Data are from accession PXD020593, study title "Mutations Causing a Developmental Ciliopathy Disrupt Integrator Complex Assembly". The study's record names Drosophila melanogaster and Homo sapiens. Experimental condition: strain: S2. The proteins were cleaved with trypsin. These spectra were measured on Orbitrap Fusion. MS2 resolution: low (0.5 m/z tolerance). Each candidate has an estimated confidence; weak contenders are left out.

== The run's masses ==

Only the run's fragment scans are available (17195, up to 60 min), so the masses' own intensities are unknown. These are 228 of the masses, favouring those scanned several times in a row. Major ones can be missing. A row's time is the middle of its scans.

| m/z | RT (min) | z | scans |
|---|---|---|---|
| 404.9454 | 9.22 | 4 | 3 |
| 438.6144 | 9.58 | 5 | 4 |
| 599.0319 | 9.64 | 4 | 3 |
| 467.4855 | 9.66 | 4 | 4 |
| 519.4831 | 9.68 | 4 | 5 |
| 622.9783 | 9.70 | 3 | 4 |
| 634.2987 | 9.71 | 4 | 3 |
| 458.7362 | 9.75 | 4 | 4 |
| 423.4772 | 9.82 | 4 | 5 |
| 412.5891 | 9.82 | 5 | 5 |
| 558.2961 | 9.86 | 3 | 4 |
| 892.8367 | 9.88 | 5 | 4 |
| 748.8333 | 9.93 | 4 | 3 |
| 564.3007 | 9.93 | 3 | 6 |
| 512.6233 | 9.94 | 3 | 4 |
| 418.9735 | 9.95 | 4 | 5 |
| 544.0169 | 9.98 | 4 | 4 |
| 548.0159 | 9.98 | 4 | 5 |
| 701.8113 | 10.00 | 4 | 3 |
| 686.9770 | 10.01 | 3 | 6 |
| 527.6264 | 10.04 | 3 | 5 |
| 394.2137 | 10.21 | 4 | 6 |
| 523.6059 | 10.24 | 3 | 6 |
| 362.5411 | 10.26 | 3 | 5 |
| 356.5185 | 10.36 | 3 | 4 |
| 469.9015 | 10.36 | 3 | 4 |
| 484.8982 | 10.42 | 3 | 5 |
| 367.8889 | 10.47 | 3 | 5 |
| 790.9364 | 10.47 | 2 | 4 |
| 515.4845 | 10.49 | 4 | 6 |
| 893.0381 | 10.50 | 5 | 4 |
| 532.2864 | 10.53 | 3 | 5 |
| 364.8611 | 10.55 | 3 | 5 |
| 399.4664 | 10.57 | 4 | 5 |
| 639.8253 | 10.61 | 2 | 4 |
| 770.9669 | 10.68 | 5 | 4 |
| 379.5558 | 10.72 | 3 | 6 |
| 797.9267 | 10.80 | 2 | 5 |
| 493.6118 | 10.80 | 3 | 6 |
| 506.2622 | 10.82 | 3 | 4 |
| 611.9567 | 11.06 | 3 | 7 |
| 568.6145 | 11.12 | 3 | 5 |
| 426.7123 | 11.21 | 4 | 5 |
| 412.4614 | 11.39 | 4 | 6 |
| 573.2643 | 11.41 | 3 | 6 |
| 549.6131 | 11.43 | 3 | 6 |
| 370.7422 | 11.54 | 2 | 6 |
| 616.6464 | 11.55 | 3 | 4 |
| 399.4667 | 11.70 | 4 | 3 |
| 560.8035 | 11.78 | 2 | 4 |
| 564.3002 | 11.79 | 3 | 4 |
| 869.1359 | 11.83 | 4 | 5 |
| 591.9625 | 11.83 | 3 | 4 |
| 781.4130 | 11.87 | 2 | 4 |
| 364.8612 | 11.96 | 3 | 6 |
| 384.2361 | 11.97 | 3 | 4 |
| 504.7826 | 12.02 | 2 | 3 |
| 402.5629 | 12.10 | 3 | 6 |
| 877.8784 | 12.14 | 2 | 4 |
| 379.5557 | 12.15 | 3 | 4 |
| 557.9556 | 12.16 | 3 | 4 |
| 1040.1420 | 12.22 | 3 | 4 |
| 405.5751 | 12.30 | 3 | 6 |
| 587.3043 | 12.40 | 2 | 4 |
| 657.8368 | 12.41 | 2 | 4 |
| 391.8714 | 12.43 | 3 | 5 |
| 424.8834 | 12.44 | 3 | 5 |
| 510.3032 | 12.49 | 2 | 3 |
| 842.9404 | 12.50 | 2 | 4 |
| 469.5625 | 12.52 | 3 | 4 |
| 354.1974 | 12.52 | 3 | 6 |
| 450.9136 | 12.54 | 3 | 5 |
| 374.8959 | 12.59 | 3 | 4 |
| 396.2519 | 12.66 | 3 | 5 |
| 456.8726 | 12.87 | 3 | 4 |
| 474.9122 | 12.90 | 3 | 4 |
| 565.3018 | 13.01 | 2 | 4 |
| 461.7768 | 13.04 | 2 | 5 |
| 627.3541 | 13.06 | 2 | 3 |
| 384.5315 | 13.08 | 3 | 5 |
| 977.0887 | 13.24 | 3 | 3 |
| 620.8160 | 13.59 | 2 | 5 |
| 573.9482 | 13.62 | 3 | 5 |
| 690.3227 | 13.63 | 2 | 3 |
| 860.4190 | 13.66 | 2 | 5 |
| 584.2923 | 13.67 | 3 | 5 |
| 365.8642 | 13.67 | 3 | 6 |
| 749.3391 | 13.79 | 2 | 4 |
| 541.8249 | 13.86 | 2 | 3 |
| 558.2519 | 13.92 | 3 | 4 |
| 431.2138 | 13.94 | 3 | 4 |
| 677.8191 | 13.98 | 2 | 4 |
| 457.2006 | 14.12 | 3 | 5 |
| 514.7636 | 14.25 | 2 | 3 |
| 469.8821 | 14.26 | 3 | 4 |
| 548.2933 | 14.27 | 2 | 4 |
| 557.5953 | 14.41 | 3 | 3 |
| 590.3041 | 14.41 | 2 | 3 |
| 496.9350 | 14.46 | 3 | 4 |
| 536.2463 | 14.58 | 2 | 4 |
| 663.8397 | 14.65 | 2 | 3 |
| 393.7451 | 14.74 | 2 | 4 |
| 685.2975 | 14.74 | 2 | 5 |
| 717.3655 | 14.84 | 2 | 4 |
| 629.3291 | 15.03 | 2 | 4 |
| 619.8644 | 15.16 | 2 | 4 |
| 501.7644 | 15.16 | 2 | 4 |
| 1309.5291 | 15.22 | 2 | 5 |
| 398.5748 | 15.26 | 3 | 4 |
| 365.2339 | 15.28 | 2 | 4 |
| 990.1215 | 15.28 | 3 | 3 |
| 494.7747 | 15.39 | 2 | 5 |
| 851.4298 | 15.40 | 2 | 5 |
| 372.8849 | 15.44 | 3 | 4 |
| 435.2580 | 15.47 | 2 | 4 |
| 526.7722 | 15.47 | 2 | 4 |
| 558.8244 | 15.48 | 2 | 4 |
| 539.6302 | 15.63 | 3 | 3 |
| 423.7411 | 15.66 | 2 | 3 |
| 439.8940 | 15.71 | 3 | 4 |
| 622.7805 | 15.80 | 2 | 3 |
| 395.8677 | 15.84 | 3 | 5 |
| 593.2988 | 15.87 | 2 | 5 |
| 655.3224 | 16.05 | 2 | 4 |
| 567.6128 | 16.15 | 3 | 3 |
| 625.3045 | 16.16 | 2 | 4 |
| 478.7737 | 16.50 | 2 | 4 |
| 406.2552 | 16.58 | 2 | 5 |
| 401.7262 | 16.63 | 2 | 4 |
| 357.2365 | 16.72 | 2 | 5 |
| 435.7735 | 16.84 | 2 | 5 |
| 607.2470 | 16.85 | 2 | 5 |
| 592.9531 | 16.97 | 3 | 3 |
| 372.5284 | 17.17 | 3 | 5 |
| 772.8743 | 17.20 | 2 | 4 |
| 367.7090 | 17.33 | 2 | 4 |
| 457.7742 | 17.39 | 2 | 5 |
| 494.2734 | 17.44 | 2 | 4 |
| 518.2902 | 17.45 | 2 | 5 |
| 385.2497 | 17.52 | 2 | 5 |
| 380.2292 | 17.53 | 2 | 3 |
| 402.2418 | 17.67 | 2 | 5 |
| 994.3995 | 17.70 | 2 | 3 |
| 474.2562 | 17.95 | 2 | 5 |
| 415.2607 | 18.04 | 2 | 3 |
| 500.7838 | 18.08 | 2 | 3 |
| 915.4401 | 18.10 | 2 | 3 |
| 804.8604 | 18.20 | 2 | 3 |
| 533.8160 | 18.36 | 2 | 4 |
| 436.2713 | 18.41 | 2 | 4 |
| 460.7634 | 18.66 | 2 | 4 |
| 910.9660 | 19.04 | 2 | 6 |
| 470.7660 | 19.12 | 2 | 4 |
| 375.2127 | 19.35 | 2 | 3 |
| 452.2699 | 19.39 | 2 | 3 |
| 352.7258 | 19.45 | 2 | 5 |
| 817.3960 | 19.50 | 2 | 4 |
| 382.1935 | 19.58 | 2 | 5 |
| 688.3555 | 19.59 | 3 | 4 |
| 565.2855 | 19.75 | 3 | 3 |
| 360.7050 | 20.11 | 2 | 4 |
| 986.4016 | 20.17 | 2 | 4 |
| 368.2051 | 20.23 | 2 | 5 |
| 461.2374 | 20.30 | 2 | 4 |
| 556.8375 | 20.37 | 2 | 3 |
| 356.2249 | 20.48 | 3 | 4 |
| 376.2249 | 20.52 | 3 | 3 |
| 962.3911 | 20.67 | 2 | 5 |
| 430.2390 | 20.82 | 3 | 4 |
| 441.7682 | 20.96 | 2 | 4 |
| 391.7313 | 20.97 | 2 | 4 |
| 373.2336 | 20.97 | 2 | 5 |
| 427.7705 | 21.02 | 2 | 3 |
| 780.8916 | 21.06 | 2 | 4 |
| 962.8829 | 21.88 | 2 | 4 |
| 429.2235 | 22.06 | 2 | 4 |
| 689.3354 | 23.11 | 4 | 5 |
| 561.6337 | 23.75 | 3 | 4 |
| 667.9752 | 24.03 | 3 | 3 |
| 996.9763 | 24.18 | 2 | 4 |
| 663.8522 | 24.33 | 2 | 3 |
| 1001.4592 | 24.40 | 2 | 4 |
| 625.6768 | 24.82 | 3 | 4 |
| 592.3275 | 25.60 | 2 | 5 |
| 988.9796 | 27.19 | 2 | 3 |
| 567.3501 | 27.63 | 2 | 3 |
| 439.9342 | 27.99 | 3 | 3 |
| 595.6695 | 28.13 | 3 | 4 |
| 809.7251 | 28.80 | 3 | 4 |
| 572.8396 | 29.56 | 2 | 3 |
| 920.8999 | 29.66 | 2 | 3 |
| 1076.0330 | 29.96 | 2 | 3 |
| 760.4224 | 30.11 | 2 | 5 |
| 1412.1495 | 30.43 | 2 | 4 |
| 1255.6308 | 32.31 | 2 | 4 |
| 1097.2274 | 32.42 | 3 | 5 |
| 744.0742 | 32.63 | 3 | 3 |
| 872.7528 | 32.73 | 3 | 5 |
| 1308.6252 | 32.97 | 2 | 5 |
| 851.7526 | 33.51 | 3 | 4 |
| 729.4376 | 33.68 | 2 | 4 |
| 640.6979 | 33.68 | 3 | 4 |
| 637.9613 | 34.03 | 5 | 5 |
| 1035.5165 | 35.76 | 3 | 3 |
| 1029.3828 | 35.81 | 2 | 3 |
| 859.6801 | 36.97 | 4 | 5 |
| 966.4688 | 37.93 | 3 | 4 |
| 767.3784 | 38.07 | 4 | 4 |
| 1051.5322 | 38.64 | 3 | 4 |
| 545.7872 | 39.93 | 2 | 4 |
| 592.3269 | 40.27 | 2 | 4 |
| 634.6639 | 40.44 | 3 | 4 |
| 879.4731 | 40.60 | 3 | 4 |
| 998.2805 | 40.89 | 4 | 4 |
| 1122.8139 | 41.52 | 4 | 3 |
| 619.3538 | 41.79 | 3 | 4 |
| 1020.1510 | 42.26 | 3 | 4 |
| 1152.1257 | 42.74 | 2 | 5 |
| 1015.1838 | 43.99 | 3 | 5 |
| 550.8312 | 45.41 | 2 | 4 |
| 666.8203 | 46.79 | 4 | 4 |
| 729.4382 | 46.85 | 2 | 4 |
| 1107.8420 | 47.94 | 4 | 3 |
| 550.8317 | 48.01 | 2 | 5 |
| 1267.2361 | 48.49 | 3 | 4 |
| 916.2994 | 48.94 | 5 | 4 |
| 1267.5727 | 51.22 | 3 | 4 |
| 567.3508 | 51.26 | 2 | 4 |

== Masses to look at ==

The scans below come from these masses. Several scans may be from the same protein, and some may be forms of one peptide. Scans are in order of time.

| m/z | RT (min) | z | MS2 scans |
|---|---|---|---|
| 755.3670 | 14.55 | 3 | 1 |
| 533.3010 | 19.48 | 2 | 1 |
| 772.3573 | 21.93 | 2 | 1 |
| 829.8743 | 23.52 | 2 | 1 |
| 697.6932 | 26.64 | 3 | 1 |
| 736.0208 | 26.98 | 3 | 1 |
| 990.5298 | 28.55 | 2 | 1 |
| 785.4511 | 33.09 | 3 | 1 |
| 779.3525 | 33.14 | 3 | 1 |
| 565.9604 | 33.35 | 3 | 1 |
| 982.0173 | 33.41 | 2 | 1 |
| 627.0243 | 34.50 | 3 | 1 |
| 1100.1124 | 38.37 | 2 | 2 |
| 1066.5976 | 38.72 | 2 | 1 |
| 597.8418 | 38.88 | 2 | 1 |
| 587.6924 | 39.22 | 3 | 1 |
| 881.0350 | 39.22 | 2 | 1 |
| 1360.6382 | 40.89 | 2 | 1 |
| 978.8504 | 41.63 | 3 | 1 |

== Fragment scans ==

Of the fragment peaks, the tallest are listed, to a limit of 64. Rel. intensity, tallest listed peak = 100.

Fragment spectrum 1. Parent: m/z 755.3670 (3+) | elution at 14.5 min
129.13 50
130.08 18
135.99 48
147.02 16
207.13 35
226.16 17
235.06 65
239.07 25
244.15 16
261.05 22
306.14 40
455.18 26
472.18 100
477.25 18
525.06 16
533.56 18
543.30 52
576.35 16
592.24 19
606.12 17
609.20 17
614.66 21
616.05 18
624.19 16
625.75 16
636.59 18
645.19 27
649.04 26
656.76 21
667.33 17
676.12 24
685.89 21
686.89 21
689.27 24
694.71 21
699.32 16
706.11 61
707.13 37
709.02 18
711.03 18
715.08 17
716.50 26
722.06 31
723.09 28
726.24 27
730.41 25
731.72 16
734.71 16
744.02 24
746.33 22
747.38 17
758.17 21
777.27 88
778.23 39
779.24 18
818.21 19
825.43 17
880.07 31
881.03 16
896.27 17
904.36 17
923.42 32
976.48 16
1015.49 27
Assigned peaks:
y1 +K 147.02
y2 +N 261.05
y4 +PN 472.18
y5 +A 543.30
y7 +AY 777.27
y11++ 625.75
y15++ 880.07
y16++ +S 923.42
b2 +YA 235.06
b3 +A 306.14
b11++ 614.66
b12++ +C[+57.0215] 694.71
y1-H2O 129.13
y4-NH3 455.18
y6-NH3 689.27
b12-H2O++ 685.89
a2 207.13
b9 or y18++ 1015.49
Y immonium 135.99
y7 M+1 778.23
Candidates: {"YAALSHDKEVNC[+57.0215]VAYAPNNK": "high"}

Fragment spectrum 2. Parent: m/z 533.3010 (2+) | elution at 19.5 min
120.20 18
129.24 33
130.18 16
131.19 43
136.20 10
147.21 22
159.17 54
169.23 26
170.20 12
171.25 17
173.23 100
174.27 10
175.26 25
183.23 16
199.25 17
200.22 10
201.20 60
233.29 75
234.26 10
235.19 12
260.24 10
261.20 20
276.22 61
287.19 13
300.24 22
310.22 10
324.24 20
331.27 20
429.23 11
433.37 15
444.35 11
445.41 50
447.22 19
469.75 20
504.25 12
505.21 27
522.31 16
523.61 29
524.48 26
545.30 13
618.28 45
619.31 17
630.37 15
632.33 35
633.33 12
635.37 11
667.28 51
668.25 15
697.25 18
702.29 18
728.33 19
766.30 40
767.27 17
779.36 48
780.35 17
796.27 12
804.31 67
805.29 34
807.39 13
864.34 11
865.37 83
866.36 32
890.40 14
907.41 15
Assigned peaks:
y1 +K 147.21
y2 +I 260.24
y3 +A 331.27
y4 +L 444.35
y5 +T 545.30
y6 +S 632.33
y7 +F 779.36
y8 +Q 907.41
b2 +SA 159.17
b3 +Q 287.19
y1-H2O 129.24
b5-NH3 504.25
a2 131.19
F immonium 120.20
y6 M+1 633.33
y7 M+1 780.35
Candidates: {"SAQFSTLAIK": "high"}

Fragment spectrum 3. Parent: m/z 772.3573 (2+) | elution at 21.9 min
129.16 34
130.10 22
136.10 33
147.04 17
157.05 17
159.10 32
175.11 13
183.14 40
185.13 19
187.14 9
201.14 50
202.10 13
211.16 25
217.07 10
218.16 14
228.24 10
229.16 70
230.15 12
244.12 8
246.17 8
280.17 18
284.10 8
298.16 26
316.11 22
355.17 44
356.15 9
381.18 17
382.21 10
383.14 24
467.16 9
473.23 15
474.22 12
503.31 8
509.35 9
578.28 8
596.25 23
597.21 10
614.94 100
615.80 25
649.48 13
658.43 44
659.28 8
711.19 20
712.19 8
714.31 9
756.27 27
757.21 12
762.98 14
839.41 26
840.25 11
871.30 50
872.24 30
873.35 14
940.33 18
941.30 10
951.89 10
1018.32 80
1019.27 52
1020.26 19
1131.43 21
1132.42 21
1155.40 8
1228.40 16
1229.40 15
Assigned peaks:
y1 +K 147.04
y2 +A 218.16
y3 +Y 381.18
y4 +Q 509.35
y5 +S 596.25
y6 +C[+57.0215] 756.27
y7 +D 871.30
y8 +F 1018.32
y9 +L 1131.43
y10 +P 1228.40
y10++ 614.94
y11++ +S 658.43
b2 +VE 229.16
b3 +S 316.11
y5-H2O 578.28
b3-H2O 298.16
a2 201.14
Y immonium 136.10
y5 M+1 597.21
y6 M+1 757.21
y7 M+1 872.24
y8 M+1 1019.27
y10 M+1 1229.40
Candidates: {"VESPLFDC[+57.0215]SQYAK": "high"}

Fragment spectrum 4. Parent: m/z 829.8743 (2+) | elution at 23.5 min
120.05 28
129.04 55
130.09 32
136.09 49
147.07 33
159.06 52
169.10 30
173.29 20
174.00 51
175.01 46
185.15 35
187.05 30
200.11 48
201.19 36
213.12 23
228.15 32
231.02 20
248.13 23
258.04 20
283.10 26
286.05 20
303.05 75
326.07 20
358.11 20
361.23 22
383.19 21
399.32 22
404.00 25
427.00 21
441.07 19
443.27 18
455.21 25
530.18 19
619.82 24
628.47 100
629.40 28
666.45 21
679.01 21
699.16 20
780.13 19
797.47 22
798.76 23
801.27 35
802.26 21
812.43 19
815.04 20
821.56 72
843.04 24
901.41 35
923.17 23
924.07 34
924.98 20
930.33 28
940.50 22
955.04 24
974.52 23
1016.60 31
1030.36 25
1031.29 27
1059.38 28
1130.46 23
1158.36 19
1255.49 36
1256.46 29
Assigned peaks:
y1 +K 147.07
y2 +T 248.13
y3 +L 361.23
y7 801.27
y8 +E 930.33
y9 +E 1059.38
y9++ 530.18
y10 +V 1158.36
y11 +P 1255.49
y11++ 628.47
y12++ +T 679.01
b1 +[+42.0106]-M 174.00
b2 +E 303.05
b3 +T 404.00
y1-H2O 129.04
y2-NH3 231.02
b2-NH3 286.05
y7 M+1 802.26
y11 M+1 1256.46
Candidates: {"[+42.0106]-METPVEEHGMDLTK": "high"}

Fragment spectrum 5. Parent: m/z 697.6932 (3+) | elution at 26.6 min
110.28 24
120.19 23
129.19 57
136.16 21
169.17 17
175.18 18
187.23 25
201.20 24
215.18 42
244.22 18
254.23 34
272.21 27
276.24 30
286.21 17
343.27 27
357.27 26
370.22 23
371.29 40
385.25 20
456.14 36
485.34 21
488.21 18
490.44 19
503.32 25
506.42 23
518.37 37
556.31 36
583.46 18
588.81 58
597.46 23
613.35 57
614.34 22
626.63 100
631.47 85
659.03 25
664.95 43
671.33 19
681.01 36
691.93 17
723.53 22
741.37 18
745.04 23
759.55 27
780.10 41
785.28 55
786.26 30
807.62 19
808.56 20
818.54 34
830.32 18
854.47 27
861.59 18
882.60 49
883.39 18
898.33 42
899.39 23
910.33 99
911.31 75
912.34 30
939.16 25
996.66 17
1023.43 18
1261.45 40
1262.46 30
Assigned peaks:
y1 +R 175.18
y3 +YF 485.34
y4 +A 556.31
y5 +D 671.33
y6 +N 785.28
y7 +L 898.33
y8++ +H 518.37
y10 +PE 1261.45
y10++ 631.47
y11++ +V 681.01
y12++ +K 745.04
y13++ +F 818.54
y15++ +GA 882.60
y16++ +L 939.16
y16+++ 626.63
y17++ +D 996.66
y17+++ 664.95
b2 +VD 215.18
b4 +LG 385.25
b5 +A 456.14
b8 +FKV 830.32
b11++ +PEH 597.46
b14-H2O++ 759.55
precursor-H2O+++ 691.93
F immonium 120.19
Y immonium 136.16
y6 M+1 786.26
y7 M+1 899.39
y10 M+1 1262.46
Candidates: {"VDLGAFKVPEHLNDAYFR": "high"}

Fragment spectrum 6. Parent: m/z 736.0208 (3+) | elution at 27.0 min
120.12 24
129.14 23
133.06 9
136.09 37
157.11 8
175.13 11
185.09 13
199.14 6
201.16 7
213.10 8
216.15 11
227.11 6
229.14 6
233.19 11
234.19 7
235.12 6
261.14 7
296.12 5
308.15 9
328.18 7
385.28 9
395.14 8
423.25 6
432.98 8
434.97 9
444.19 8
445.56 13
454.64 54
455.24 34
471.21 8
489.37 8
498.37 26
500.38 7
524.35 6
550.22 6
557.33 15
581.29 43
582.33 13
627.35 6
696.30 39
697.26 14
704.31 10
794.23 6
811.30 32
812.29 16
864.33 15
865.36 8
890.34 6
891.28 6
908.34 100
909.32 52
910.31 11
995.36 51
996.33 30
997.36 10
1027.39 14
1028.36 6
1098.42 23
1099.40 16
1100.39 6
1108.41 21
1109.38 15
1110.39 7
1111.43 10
Assigned peaks:
y1 +R 175.13
y3 +TF 423.25
y4 +T 524.35
y5 +G 581.29
y6 +D 696.30
y7 +D 811.30
y8 +P 908.34
y8++ 454.64
y9 +S 995.36
y9++ 498.37
y10 +L 1108.41
b2 +SK 216.15
b4 +VE 444.19
b5 +I 557.33
b6 +F 704.31
b7 +C[+57.0215] 864.33
b7++ 432.98
b8 +Y 1027.39
b9 +A 1098.42
b9++ 550.22
y1-H2O 157.11
y7-NH3 794.23
y8-H2O 890.34
y9-H2O++ 489.37
F immonium 120.12
Y immonium 136.09
y5 M+1 582.33
y6 M+1 697.26
y7 M+1 812.29
b7 M+1 865.36
y8 M+1 909.32
y9 M+1 996.33
b8 M+1 1028.36
b9 M+1 1099.40
y10 M+1 1109.38
Candidates: {"SKVEIFC[+57.0215]YALSPDDGTTFR": "high"}

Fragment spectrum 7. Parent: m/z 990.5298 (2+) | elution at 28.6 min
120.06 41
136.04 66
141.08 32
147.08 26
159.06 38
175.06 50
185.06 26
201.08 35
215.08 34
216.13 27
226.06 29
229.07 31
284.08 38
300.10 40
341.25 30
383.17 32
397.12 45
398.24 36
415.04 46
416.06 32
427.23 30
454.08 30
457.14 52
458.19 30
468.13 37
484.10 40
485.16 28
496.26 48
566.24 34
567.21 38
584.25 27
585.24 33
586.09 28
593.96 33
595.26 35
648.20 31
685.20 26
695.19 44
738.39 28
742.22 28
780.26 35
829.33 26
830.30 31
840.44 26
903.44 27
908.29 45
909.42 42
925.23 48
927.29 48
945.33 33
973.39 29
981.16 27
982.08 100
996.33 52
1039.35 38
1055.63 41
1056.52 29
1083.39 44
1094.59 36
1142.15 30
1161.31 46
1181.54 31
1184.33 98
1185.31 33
Assigned peaks:
y1 +R 175.06
y3 +AH 383.17
y4 +L 496.26
y6 +LE 738.39
y8 +GL 908.29
y10 +SV 1094.59
y11 +S 1181.54
b9 973.39
b17++ 903.44
b2-NH3 226.06
a2 215.08
precursor-H2O++ 981.16
Candidates: {"QNDIQSLSSVGLLELAHR": "high"}

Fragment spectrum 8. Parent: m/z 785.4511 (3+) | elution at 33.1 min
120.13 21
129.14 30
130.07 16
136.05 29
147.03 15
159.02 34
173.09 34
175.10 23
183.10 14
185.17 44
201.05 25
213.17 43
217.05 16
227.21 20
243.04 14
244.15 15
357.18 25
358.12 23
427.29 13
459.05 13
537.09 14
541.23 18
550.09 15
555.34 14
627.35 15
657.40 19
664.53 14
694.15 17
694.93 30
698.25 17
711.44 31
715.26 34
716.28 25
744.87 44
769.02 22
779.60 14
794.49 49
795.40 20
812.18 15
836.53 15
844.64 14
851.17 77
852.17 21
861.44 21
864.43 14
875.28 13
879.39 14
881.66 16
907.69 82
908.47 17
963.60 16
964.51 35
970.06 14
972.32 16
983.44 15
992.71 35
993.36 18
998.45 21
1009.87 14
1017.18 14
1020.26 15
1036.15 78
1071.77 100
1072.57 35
Assigned peaks:
y1 +R 175.10
y13++ 744.87
y14++ +V 794.49
y15++ +L 851.17
y17++ +LL 964.51
y18++ +G 992.71
y19++ +S 1036.15
y20++ +A 1071.77
b2 +VL 213.17
y3-NH3 427.29
y8-NH3 998.45
a2 185.17
y4 or b6 541.23
y16++ or b18++ 907.69
precursor-H2O+++ 779.60
F immonium 120.13
Candidates: {"VLASGLLLVTGPFALNSC[+57.0215]PLRR": "fairly high"}

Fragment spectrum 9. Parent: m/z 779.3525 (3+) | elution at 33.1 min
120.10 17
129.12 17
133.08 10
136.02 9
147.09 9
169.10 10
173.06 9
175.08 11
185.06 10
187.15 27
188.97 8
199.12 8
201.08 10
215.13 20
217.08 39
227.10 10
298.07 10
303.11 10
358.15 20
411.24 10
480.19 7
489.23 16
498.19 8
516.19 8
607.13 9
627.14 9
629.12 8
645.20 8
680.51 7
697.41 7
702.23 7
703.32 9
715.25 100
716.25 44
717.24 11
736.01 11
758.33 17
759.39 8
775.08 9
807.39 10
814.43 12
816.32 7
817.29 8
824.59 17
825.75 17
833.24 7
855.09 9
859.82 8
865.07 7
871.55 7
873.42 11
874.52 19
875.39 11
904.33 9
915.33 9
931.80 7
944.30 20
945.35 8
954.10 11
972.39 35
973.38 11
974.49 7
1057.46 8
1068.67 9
Assigned peaks:
y1 +R 175.08
y2 +Q 303.11
y4 +GE 489.23
y6 +PE 715.25
y6++ 358.15
y7 +V 814.43
y9 +GT 972.39
b2 +SE 217.08
b5 +MPA 516.19
b6 +E 645.20
b7 +I 758.33
b16++ 859.82
y6-H2O 697.41
b2-H2O 199.12
b5-H2O 498.19
b13-H2O++ 702.23
y8 or b17-H2O++ 915.33
y6 M+1 716.25
b7 M+1 759.39
y9 M+1 973.38
Candidates: {"SEMPAEIMC[+57.0215]MALGTVPEGEQR": "high"}

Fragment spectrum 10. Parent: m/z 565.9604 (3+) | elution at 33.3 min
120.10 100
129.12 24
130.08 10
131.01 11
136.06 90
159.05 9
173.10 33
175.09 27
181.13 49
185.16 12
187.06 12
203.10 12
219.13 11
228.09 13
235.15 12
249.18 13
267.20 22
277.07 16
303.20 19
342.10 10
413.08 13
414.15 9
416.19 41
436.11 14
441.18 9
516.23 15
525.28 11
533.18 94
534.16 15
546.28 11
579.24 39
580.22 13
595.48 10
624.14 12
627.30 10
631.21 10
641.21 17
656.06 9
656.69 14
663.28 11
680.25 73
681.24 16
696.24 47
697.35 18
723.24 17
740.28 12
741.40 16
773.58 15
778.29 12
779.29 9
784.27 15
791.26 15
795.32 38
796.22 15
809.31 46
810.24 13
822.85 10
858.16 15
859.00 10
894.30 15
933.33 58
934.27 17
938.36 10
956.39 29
Assigned peaks:
y1 +R 175.09
y2 +Q 303.20
y3 +L 416.19
y4 +Y 579.24
y5 +T 680.25
y6 +E 809.31
y7 +F 956.39
b2 +VQ 228.09
b3 +N 342.10
b4 +A 413.08
b6 +LD 641.21
b7 +V 740.28
y5-NH3 663.28
F immonium 120.10
Y immonium 136.06
y4 M+1 580.22
y5 M+1 681.24
y6 M+1 810.24
Candidates: {"VQNALDVFETYLQR": "high"}

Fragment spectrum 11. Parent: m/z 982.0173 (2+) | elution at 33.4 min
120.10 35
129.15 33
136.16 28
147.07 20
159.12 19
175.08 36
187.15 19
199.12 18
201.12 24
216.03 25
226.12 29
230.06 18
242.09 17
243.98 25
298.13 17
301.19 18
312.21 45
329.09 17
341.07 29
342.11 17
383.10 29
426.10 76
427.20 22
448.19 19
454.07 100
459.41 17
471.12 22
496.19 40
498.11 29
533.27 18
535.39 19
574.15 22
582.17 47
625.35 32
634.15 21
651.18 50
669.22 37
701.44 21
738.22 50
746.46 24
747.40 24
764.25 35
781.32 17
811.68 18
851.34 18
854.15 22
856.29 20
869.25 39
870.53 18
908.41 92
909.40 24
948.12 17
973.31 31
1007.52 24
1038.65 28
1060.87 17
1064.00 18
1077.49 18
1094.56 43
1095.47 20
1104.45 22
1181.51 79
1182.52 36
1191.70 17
Against scan 7, this peptide measures about 17.03 Da lighter. Shared peaks include scan 7's y1, y3, y4, y6, y8, y10 and y11.
Assigned peaks:
y1 +R 175.08
y2 +H 312.21
y3 +A 383.10
y4 +L 496.19
y5 +E 625.35
y6 +L 738.22
y8 +GL 908.41
y9 +V 1007.52
y10 +S 1094.56
y11 +S 1181.51
b2 +[-17.0265]-QN 226.12
b3 +D 341.07
b4 +I 454.07
b5 +Q 582.17
b6 +S 669.22
b8 +LS 869.25
y10-NH3 1077.49
b6-H2O 651.18
b7-H2O 764.25
a4 426.10
b8-H2O or y7 851.34
precursor-H2O++ 973.31
y8 M+1 909.40
y11 M+1 1182.52
Candidates: {"[-17.0265]-QNDIQSLSSVGLLELAHR": "high"}

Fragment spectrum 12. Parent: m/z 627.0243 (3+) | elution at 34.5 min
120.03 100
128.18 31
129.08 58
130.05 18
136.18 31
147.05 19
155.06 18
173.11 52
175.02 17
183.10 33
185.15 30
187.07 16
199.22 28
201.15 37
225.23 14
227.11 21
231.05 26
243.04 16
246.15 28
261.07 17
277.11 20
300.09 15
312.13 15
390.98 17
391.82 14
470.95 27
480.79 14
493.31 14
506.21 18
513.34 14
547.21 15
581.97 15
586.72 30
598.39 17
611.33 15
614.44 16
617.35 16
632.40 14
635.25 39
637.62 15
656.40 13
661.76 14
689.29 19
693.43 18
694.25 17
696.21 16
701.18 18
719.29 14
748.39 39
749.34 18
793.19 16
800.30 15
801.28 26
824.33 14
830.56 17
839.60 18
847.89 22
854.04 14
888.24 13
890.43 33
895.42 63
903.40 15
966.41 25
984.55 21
Assigned peaks:
y1 +K 147.05
y2 +V 246.15
y4 +FI 506.21
y5 +E 635.25
y6 +L 748.39
y7 +F 895.42
y8 +A 966.41
y11++ +KDL 661.76
y15++ 890.43
b2 +VT 201.15
b7 800.30
b9 +LA 984.55
y1-H2O 129.08
y5-H2O 617.35
b2-H2O 183.10
b3-H2O 312.13
a2 173.11
F immonium 120.03
y6 M+1 749.34
Candidates: {"VTELNKDLAFLEFIVK": "high"}

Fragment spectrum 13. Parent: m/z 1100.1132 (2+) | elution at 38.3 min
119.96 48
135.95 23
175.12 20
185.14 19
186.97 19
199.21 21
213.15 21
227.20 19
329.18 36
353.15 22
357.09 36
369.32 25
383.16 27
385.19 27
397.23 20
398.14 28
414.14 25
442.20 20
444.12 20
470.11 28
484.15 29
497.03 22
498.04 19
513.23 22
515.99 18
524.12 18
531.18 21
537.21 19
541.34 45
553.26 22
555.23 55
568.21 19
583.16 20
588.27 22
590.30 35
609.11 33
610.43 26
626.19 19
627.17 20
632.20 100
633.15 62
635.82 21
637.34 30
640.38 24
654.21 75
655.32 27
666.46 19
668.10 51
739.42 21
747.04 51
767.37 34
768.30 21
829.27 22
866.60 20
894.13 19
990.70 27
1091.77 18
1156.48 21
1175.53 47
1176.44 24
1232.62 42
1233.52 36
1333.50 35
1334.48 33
Assigned peaks:
y1 +R 175.12
y3 +PL 385.19
y5 +SC[+57.0215] 632.20
y6 +N[+0.9840] 747.04
y10 1175.53
y10++ 588.27
y11 +G 1232.62
y12 +T 1333.50
b2 +VL 213.15
b6 541.34
b7 +L 654.21
b8 +L 767.37
b9 +V 866.60
b4-H2O 353.15
a2 185.14
a6 513.23
a7 626.19
a8 739.42
F immonium 119.96
b7 M+1 655.32
b8 M+1 768.30
y10 M+1 1176.44
y11 M+1 1233.52
y12 M+1 1334.48
Candidates: {"VLASGLLLVTGPFALN[+0.9840]SC[+57.0215]PLR": "high"}

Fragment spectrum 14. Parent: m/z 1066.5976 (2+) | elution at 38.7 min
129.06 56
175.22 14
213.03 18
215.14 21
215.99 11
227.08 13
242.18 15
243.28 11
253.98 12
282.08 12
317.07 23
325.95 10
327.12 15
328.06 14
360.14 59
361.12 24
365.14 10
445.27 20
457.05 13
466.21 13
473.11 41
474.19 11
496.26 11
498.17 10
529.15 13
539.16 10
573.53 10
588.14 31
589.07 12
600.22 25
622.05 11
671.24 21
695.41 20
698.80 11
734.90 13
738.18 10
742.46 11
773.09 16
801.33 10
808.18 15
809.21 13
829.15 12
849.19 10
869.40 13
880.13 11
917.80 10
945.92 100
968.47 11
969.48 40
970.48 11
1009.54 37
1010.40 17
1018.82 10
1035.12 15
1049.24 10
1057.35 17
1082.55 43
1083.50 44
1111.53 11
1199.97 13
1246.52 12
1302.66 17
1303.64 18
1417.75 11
Assigned peaks:
y3 +AAR 317.07
y5 +LV 529.15
y6 +A 600.22
y7 +A 671.24
y8 +A 742.46
y10 +NL 969.48
y11 +I 1082.55
y13 +GY 1302.66
y14 +D 1417.75
y18++ 945.92
y19++ +K 1009.54
b2 +LK 242.18
b12++ 695.41
b8-NH3 869.40
a7 801.33
y10 M+1 970.48
Candidates: {"LKPDFIDGYINLAAALVAAR as its M+1 isotope": "high"}

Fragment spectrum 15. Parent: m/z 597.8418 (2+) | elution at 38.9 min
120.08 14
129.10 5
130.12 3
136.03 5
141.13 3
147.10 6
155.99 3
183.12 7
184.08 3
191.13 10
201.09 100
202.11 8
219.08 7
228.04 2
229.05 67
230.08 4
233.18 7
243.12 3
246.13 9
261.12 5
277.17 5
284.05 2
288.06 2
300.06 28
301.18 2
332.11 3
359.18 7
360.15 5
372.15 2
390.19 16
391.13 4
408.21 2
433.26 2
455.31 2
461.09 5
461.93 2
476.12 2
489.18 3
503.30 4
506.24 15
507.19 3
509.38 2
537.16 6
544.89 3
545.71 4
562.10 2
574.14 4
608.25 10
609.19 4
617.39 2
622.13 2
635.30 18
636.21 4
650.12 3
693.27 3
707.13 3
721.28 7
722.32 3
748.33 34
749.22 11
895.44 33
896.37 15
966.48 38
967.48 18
Against scan 12, this peptide measures about 684.38 Da lighter. Shared peaks include scan 12's y1, y2, y4, y5, y6, y7 and y8. Moved by the same mass: that scan's b9 to 300.06 (b3 here).
Assigned peaks:
y1 +K 147.10
y2 +V 246.13
y3 +I 359.18
y4 +F 506.24
y5 +E 635.30
y6 +L 748.33
y7 +F 895.44
y8 +A 966.48
b2 +DL 229.05
b3 +A 300.06
y1-H2O 129.10
y4-NH3 489.18
a2 201.09
F immonium 120.08
y4 M+1 507.19
y5 M+1 636.21
y6 M+1 749.22
y7 M+1 896.37
y8 M+1 967.48
Candidates: {"DLAFLEFIVK": "high"}

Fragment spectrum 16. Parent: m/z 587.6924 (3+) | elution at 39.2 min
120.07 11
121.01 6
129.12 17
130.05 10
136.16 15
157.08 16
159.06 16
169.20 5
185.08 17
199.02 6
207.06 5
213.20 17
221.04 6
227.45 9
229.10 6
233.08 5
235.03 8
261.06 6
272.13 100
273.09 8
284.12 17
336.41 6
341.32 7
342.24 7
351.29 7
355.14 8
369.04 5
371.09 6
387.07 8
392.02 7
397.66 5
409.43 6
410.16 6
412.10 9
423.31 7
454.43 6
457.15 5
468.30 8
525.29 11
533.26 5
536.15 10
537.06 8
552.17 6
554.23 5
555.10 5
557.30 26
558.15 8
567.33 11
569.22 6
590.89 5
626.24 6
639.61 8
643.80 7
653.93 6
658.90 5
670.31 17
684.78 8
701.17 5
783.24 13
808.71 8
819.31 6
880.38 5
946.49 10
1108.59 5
Assigned peaks:
y2 +PR 272.13
y3 +D 387.07
y5 +GI 557.30
y6 +L 670.31
y10++ 554.23
b2 +VL 213.20
b3 +A 284.12
b5 +LA 468.30
b6 +V 567.33
y1-H2O 157.08
y8-NH3 880.38
a2 185.08
y5 M+1 558.15
Candidates: {"VLALAVSPLNLLGIDPR": "high"}

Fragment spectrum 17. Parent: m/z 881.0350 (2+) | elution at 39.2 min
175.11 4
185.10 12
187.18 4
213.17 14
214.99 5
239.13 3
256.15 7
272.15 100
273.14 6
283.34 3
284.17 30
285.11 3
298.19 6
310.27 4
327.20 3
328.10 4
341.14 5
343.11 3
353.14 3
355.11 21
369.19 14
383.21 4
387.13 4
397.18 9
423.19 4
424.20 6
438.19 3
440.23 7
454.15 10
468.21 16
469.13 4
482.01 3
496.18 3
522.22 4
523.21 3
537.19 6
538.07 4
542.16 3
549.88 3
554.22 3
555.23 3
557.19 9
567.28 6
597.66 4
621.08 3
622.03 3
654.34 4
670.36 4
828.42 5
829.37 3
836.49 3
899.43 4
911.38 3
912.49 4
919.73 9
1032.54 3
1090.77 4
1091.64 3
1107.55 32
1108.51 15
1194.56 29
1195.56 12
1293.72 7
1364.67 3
The same neutral mass as scan 16, in a different charge state and at about the same time. The peaks in common include scan 16's b3, b5, b6, y2, y3, y5, y6 and y10++.
Assigned peaks:
y1 +R 175.11
y2 +P 272.15
y3 +D 387.13
y5 +GI 557.19
y6 +L 670.36
y10 1107.55
y10++ 554.22
y11 +S 1194.56
y12 +V 1293.72
y13 +A 1364.67
b2 +VL 213.17
b3 +A 284.17
b4 +L 397.18
b5 +A 468.21
b6 +V 567.28
b7 +S 654.34
a2 185.10
a3 256.15
a4 369.19
a5 440.23
a9 836.49
b5 M+1 469.13
y10 M+1 1108.51
y11 M+1 1195.56
Candidates: {"VLALAVSPLNLLGIDPR": "high"}

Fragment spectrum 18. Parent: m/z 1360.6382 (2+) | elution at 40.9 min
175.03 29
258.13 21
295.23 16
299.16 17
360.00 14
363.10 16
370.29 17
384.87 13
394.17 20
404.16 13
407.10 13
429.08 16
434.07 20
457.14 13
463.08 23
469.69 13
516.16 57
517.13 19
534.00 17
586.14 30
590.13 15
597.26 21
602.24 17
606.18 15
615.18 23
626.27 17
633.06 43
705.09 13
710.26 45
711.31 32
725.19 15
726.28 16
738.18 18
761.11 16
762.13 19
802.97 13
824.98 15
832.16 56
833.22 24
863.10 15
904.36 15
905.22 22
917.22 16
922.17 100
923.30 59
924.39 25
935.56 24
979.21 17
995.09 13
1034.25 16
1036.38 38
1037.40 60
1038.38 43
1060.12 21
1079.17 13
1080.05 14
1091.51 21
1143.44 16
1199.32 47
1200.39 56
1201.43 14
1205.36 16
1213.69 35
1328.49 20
Assigned peaks:
y1 +R 175.03
y3 +C[+57.0215]V 434.07
y4 +Y 597.26
y5 +L 710.26
y7 +PD 922.17
y8 +N 1036.38
y9 +Y 1199.32
b4 463.08
b5 +A 534.00
b6 +V 633.06
b7 +Q 761.11
b8 +A 832.16
b9 +Y 995.09
y7-H2O 904.36
y7-NH3 905.22
b5-H2O 516.16
b6-H2O 615.18
b10-NH3 1091.51
b5-H2O M+1 517.13
b8 M+1 833.22
y7 M+1 923.30
Candidates: {"DMESAVQAYITALQYNPDLYC[+57.0215]VR": "high"}

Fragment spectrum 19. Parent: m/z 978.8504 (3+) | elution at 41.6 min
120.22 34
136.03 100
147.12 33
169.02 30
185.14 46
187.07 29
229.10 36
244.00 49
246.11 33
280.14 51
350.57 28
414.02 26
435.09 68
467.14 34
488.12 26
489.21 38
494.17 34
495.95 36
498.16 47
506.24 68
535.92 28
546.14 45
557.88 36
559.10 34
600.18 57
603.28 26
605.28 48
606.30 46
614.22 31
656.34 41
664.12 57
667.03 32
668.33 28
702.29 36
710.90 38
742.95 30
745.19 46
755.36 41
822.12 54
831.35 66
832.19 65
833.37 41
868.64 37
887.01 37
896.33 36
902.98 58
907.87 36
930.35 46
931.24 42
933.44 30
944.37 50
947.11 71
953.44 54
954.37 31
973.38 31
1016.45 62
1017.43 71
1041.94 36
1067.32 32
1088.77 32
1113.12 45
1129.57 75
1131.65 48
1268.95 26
Assigned peaks:
y1 +K 147.12
y5 435.09
y6 +A 506.24
y7 +V 605.28
y9 +II 831.35
y10 +L 944.37
y2-NH3 187.07
y6-H2O 488.12
a2 185.14
y12 or b10 1129.57
Y immonium 136.03
Candidates: {"VLPLYDELEGVVYADEGQLIIVASGSGK": "fairly high"}

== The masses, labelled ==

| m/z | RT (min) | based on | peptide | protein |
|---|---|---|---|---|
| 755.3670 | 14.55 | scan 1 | YAALSHDKEVNC[+57.0215]VAYAPNNK | LD47550p (Q7JQT9) |
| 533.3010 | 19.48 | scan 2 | SAQFSTLAIK | sxc |
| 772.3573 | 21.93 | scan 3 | VESPLFDC[+57.0215]SQYAK | sxc |
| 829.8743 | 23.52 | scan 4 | [+42.0106]-METPVEEHGMDLTK | gfzf |
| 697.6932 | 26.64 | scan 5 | VDLGAFKVPEHLNDAYFR | RpL6 |
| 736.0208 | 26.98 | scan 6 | SKVEIFC[+57.0215]YALSPDDGTTFR | sxc |
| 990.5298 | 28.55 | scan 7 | QNDIQSLSSVGLLELAHR | sxc |
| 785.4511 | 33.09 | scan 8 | VLASGLLLVTGPFALNSC[+57.0215]PLRR | RpL6 |
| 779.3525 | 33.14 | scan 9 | SEMPAEIMC[+57.0215]MALGTVPEGEQR | Sf3b3 |
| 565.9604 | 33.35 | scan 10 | VQNALDVFETYLQR | gfzf |
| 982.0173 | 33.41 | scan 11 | [-17.0265]-QNDIQSLSSVGLLELAHR | sxc |
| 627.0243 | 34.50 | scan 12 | VTELNKDLAFLEFIVK | LD47550p (Q7JQT9) |
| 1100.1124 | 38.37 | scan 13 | VLASGLLLVTGPFALN[+0.9840]SC[+57.0215]PLR | RpL6 |
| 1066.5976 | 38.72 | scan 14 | LKPDFIDGYINLAAALVAAR as its M+1 isotope | sxc |
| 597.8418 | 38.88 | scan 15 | DLAFLEFIVK | LD47550p (Q7JQT9) |
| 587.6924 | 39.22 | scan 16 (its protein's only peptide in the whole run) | VLALAVSPLNLLGIDPR | Trf4-1 (rests on one peptide) |
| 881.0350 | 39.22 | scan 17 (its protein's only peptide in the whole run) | VLALAVSPLNLLGIDPR | Trf4-1 (rests on one peptide) |
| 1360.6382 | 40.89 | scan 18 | DMESAVQAYITALQYNPDLYC[+57.0215]VR | sxc |
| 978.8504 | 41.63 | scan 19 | VLPLYDELEGVVYADEGQLIIVASGSGK | LD47550p (Q7JQT9) |

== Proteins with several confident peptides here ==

- Scans 1, 12, 15 and 19: 4 peptides of LD47550p (Dmel\CG1671, Q7JQT9). These scans cover residues 249-276, 472-491 and 770-785 of its 787 residues.
- Scans 2, 3, 6, 7, 11, 14 and 18: 6 peptides of UDP-N-acetylglucosamine--peptide N-acetylglucosaminyltransferase 110 kDa subunit (sxc, Q7KJA9). These scans cover residues 42-59, 103-112, 147-189, 612-630 and 1022-1034 of its 1059 residues.
- Scans 4 and 10: 2 peptides of GST-containing FLYWCH zinc-finger protein (gfzf, Q6NP69). These scans cover residues 1-14 and 941-954 of its 1045 residues.
- Scans 5, 8 and 13: 3 peptides of Large ribosomal subunit protein eL6 (RpL6, Q9V9W3). These scans cover residues 137-158 and 171-188 of its 262 residues.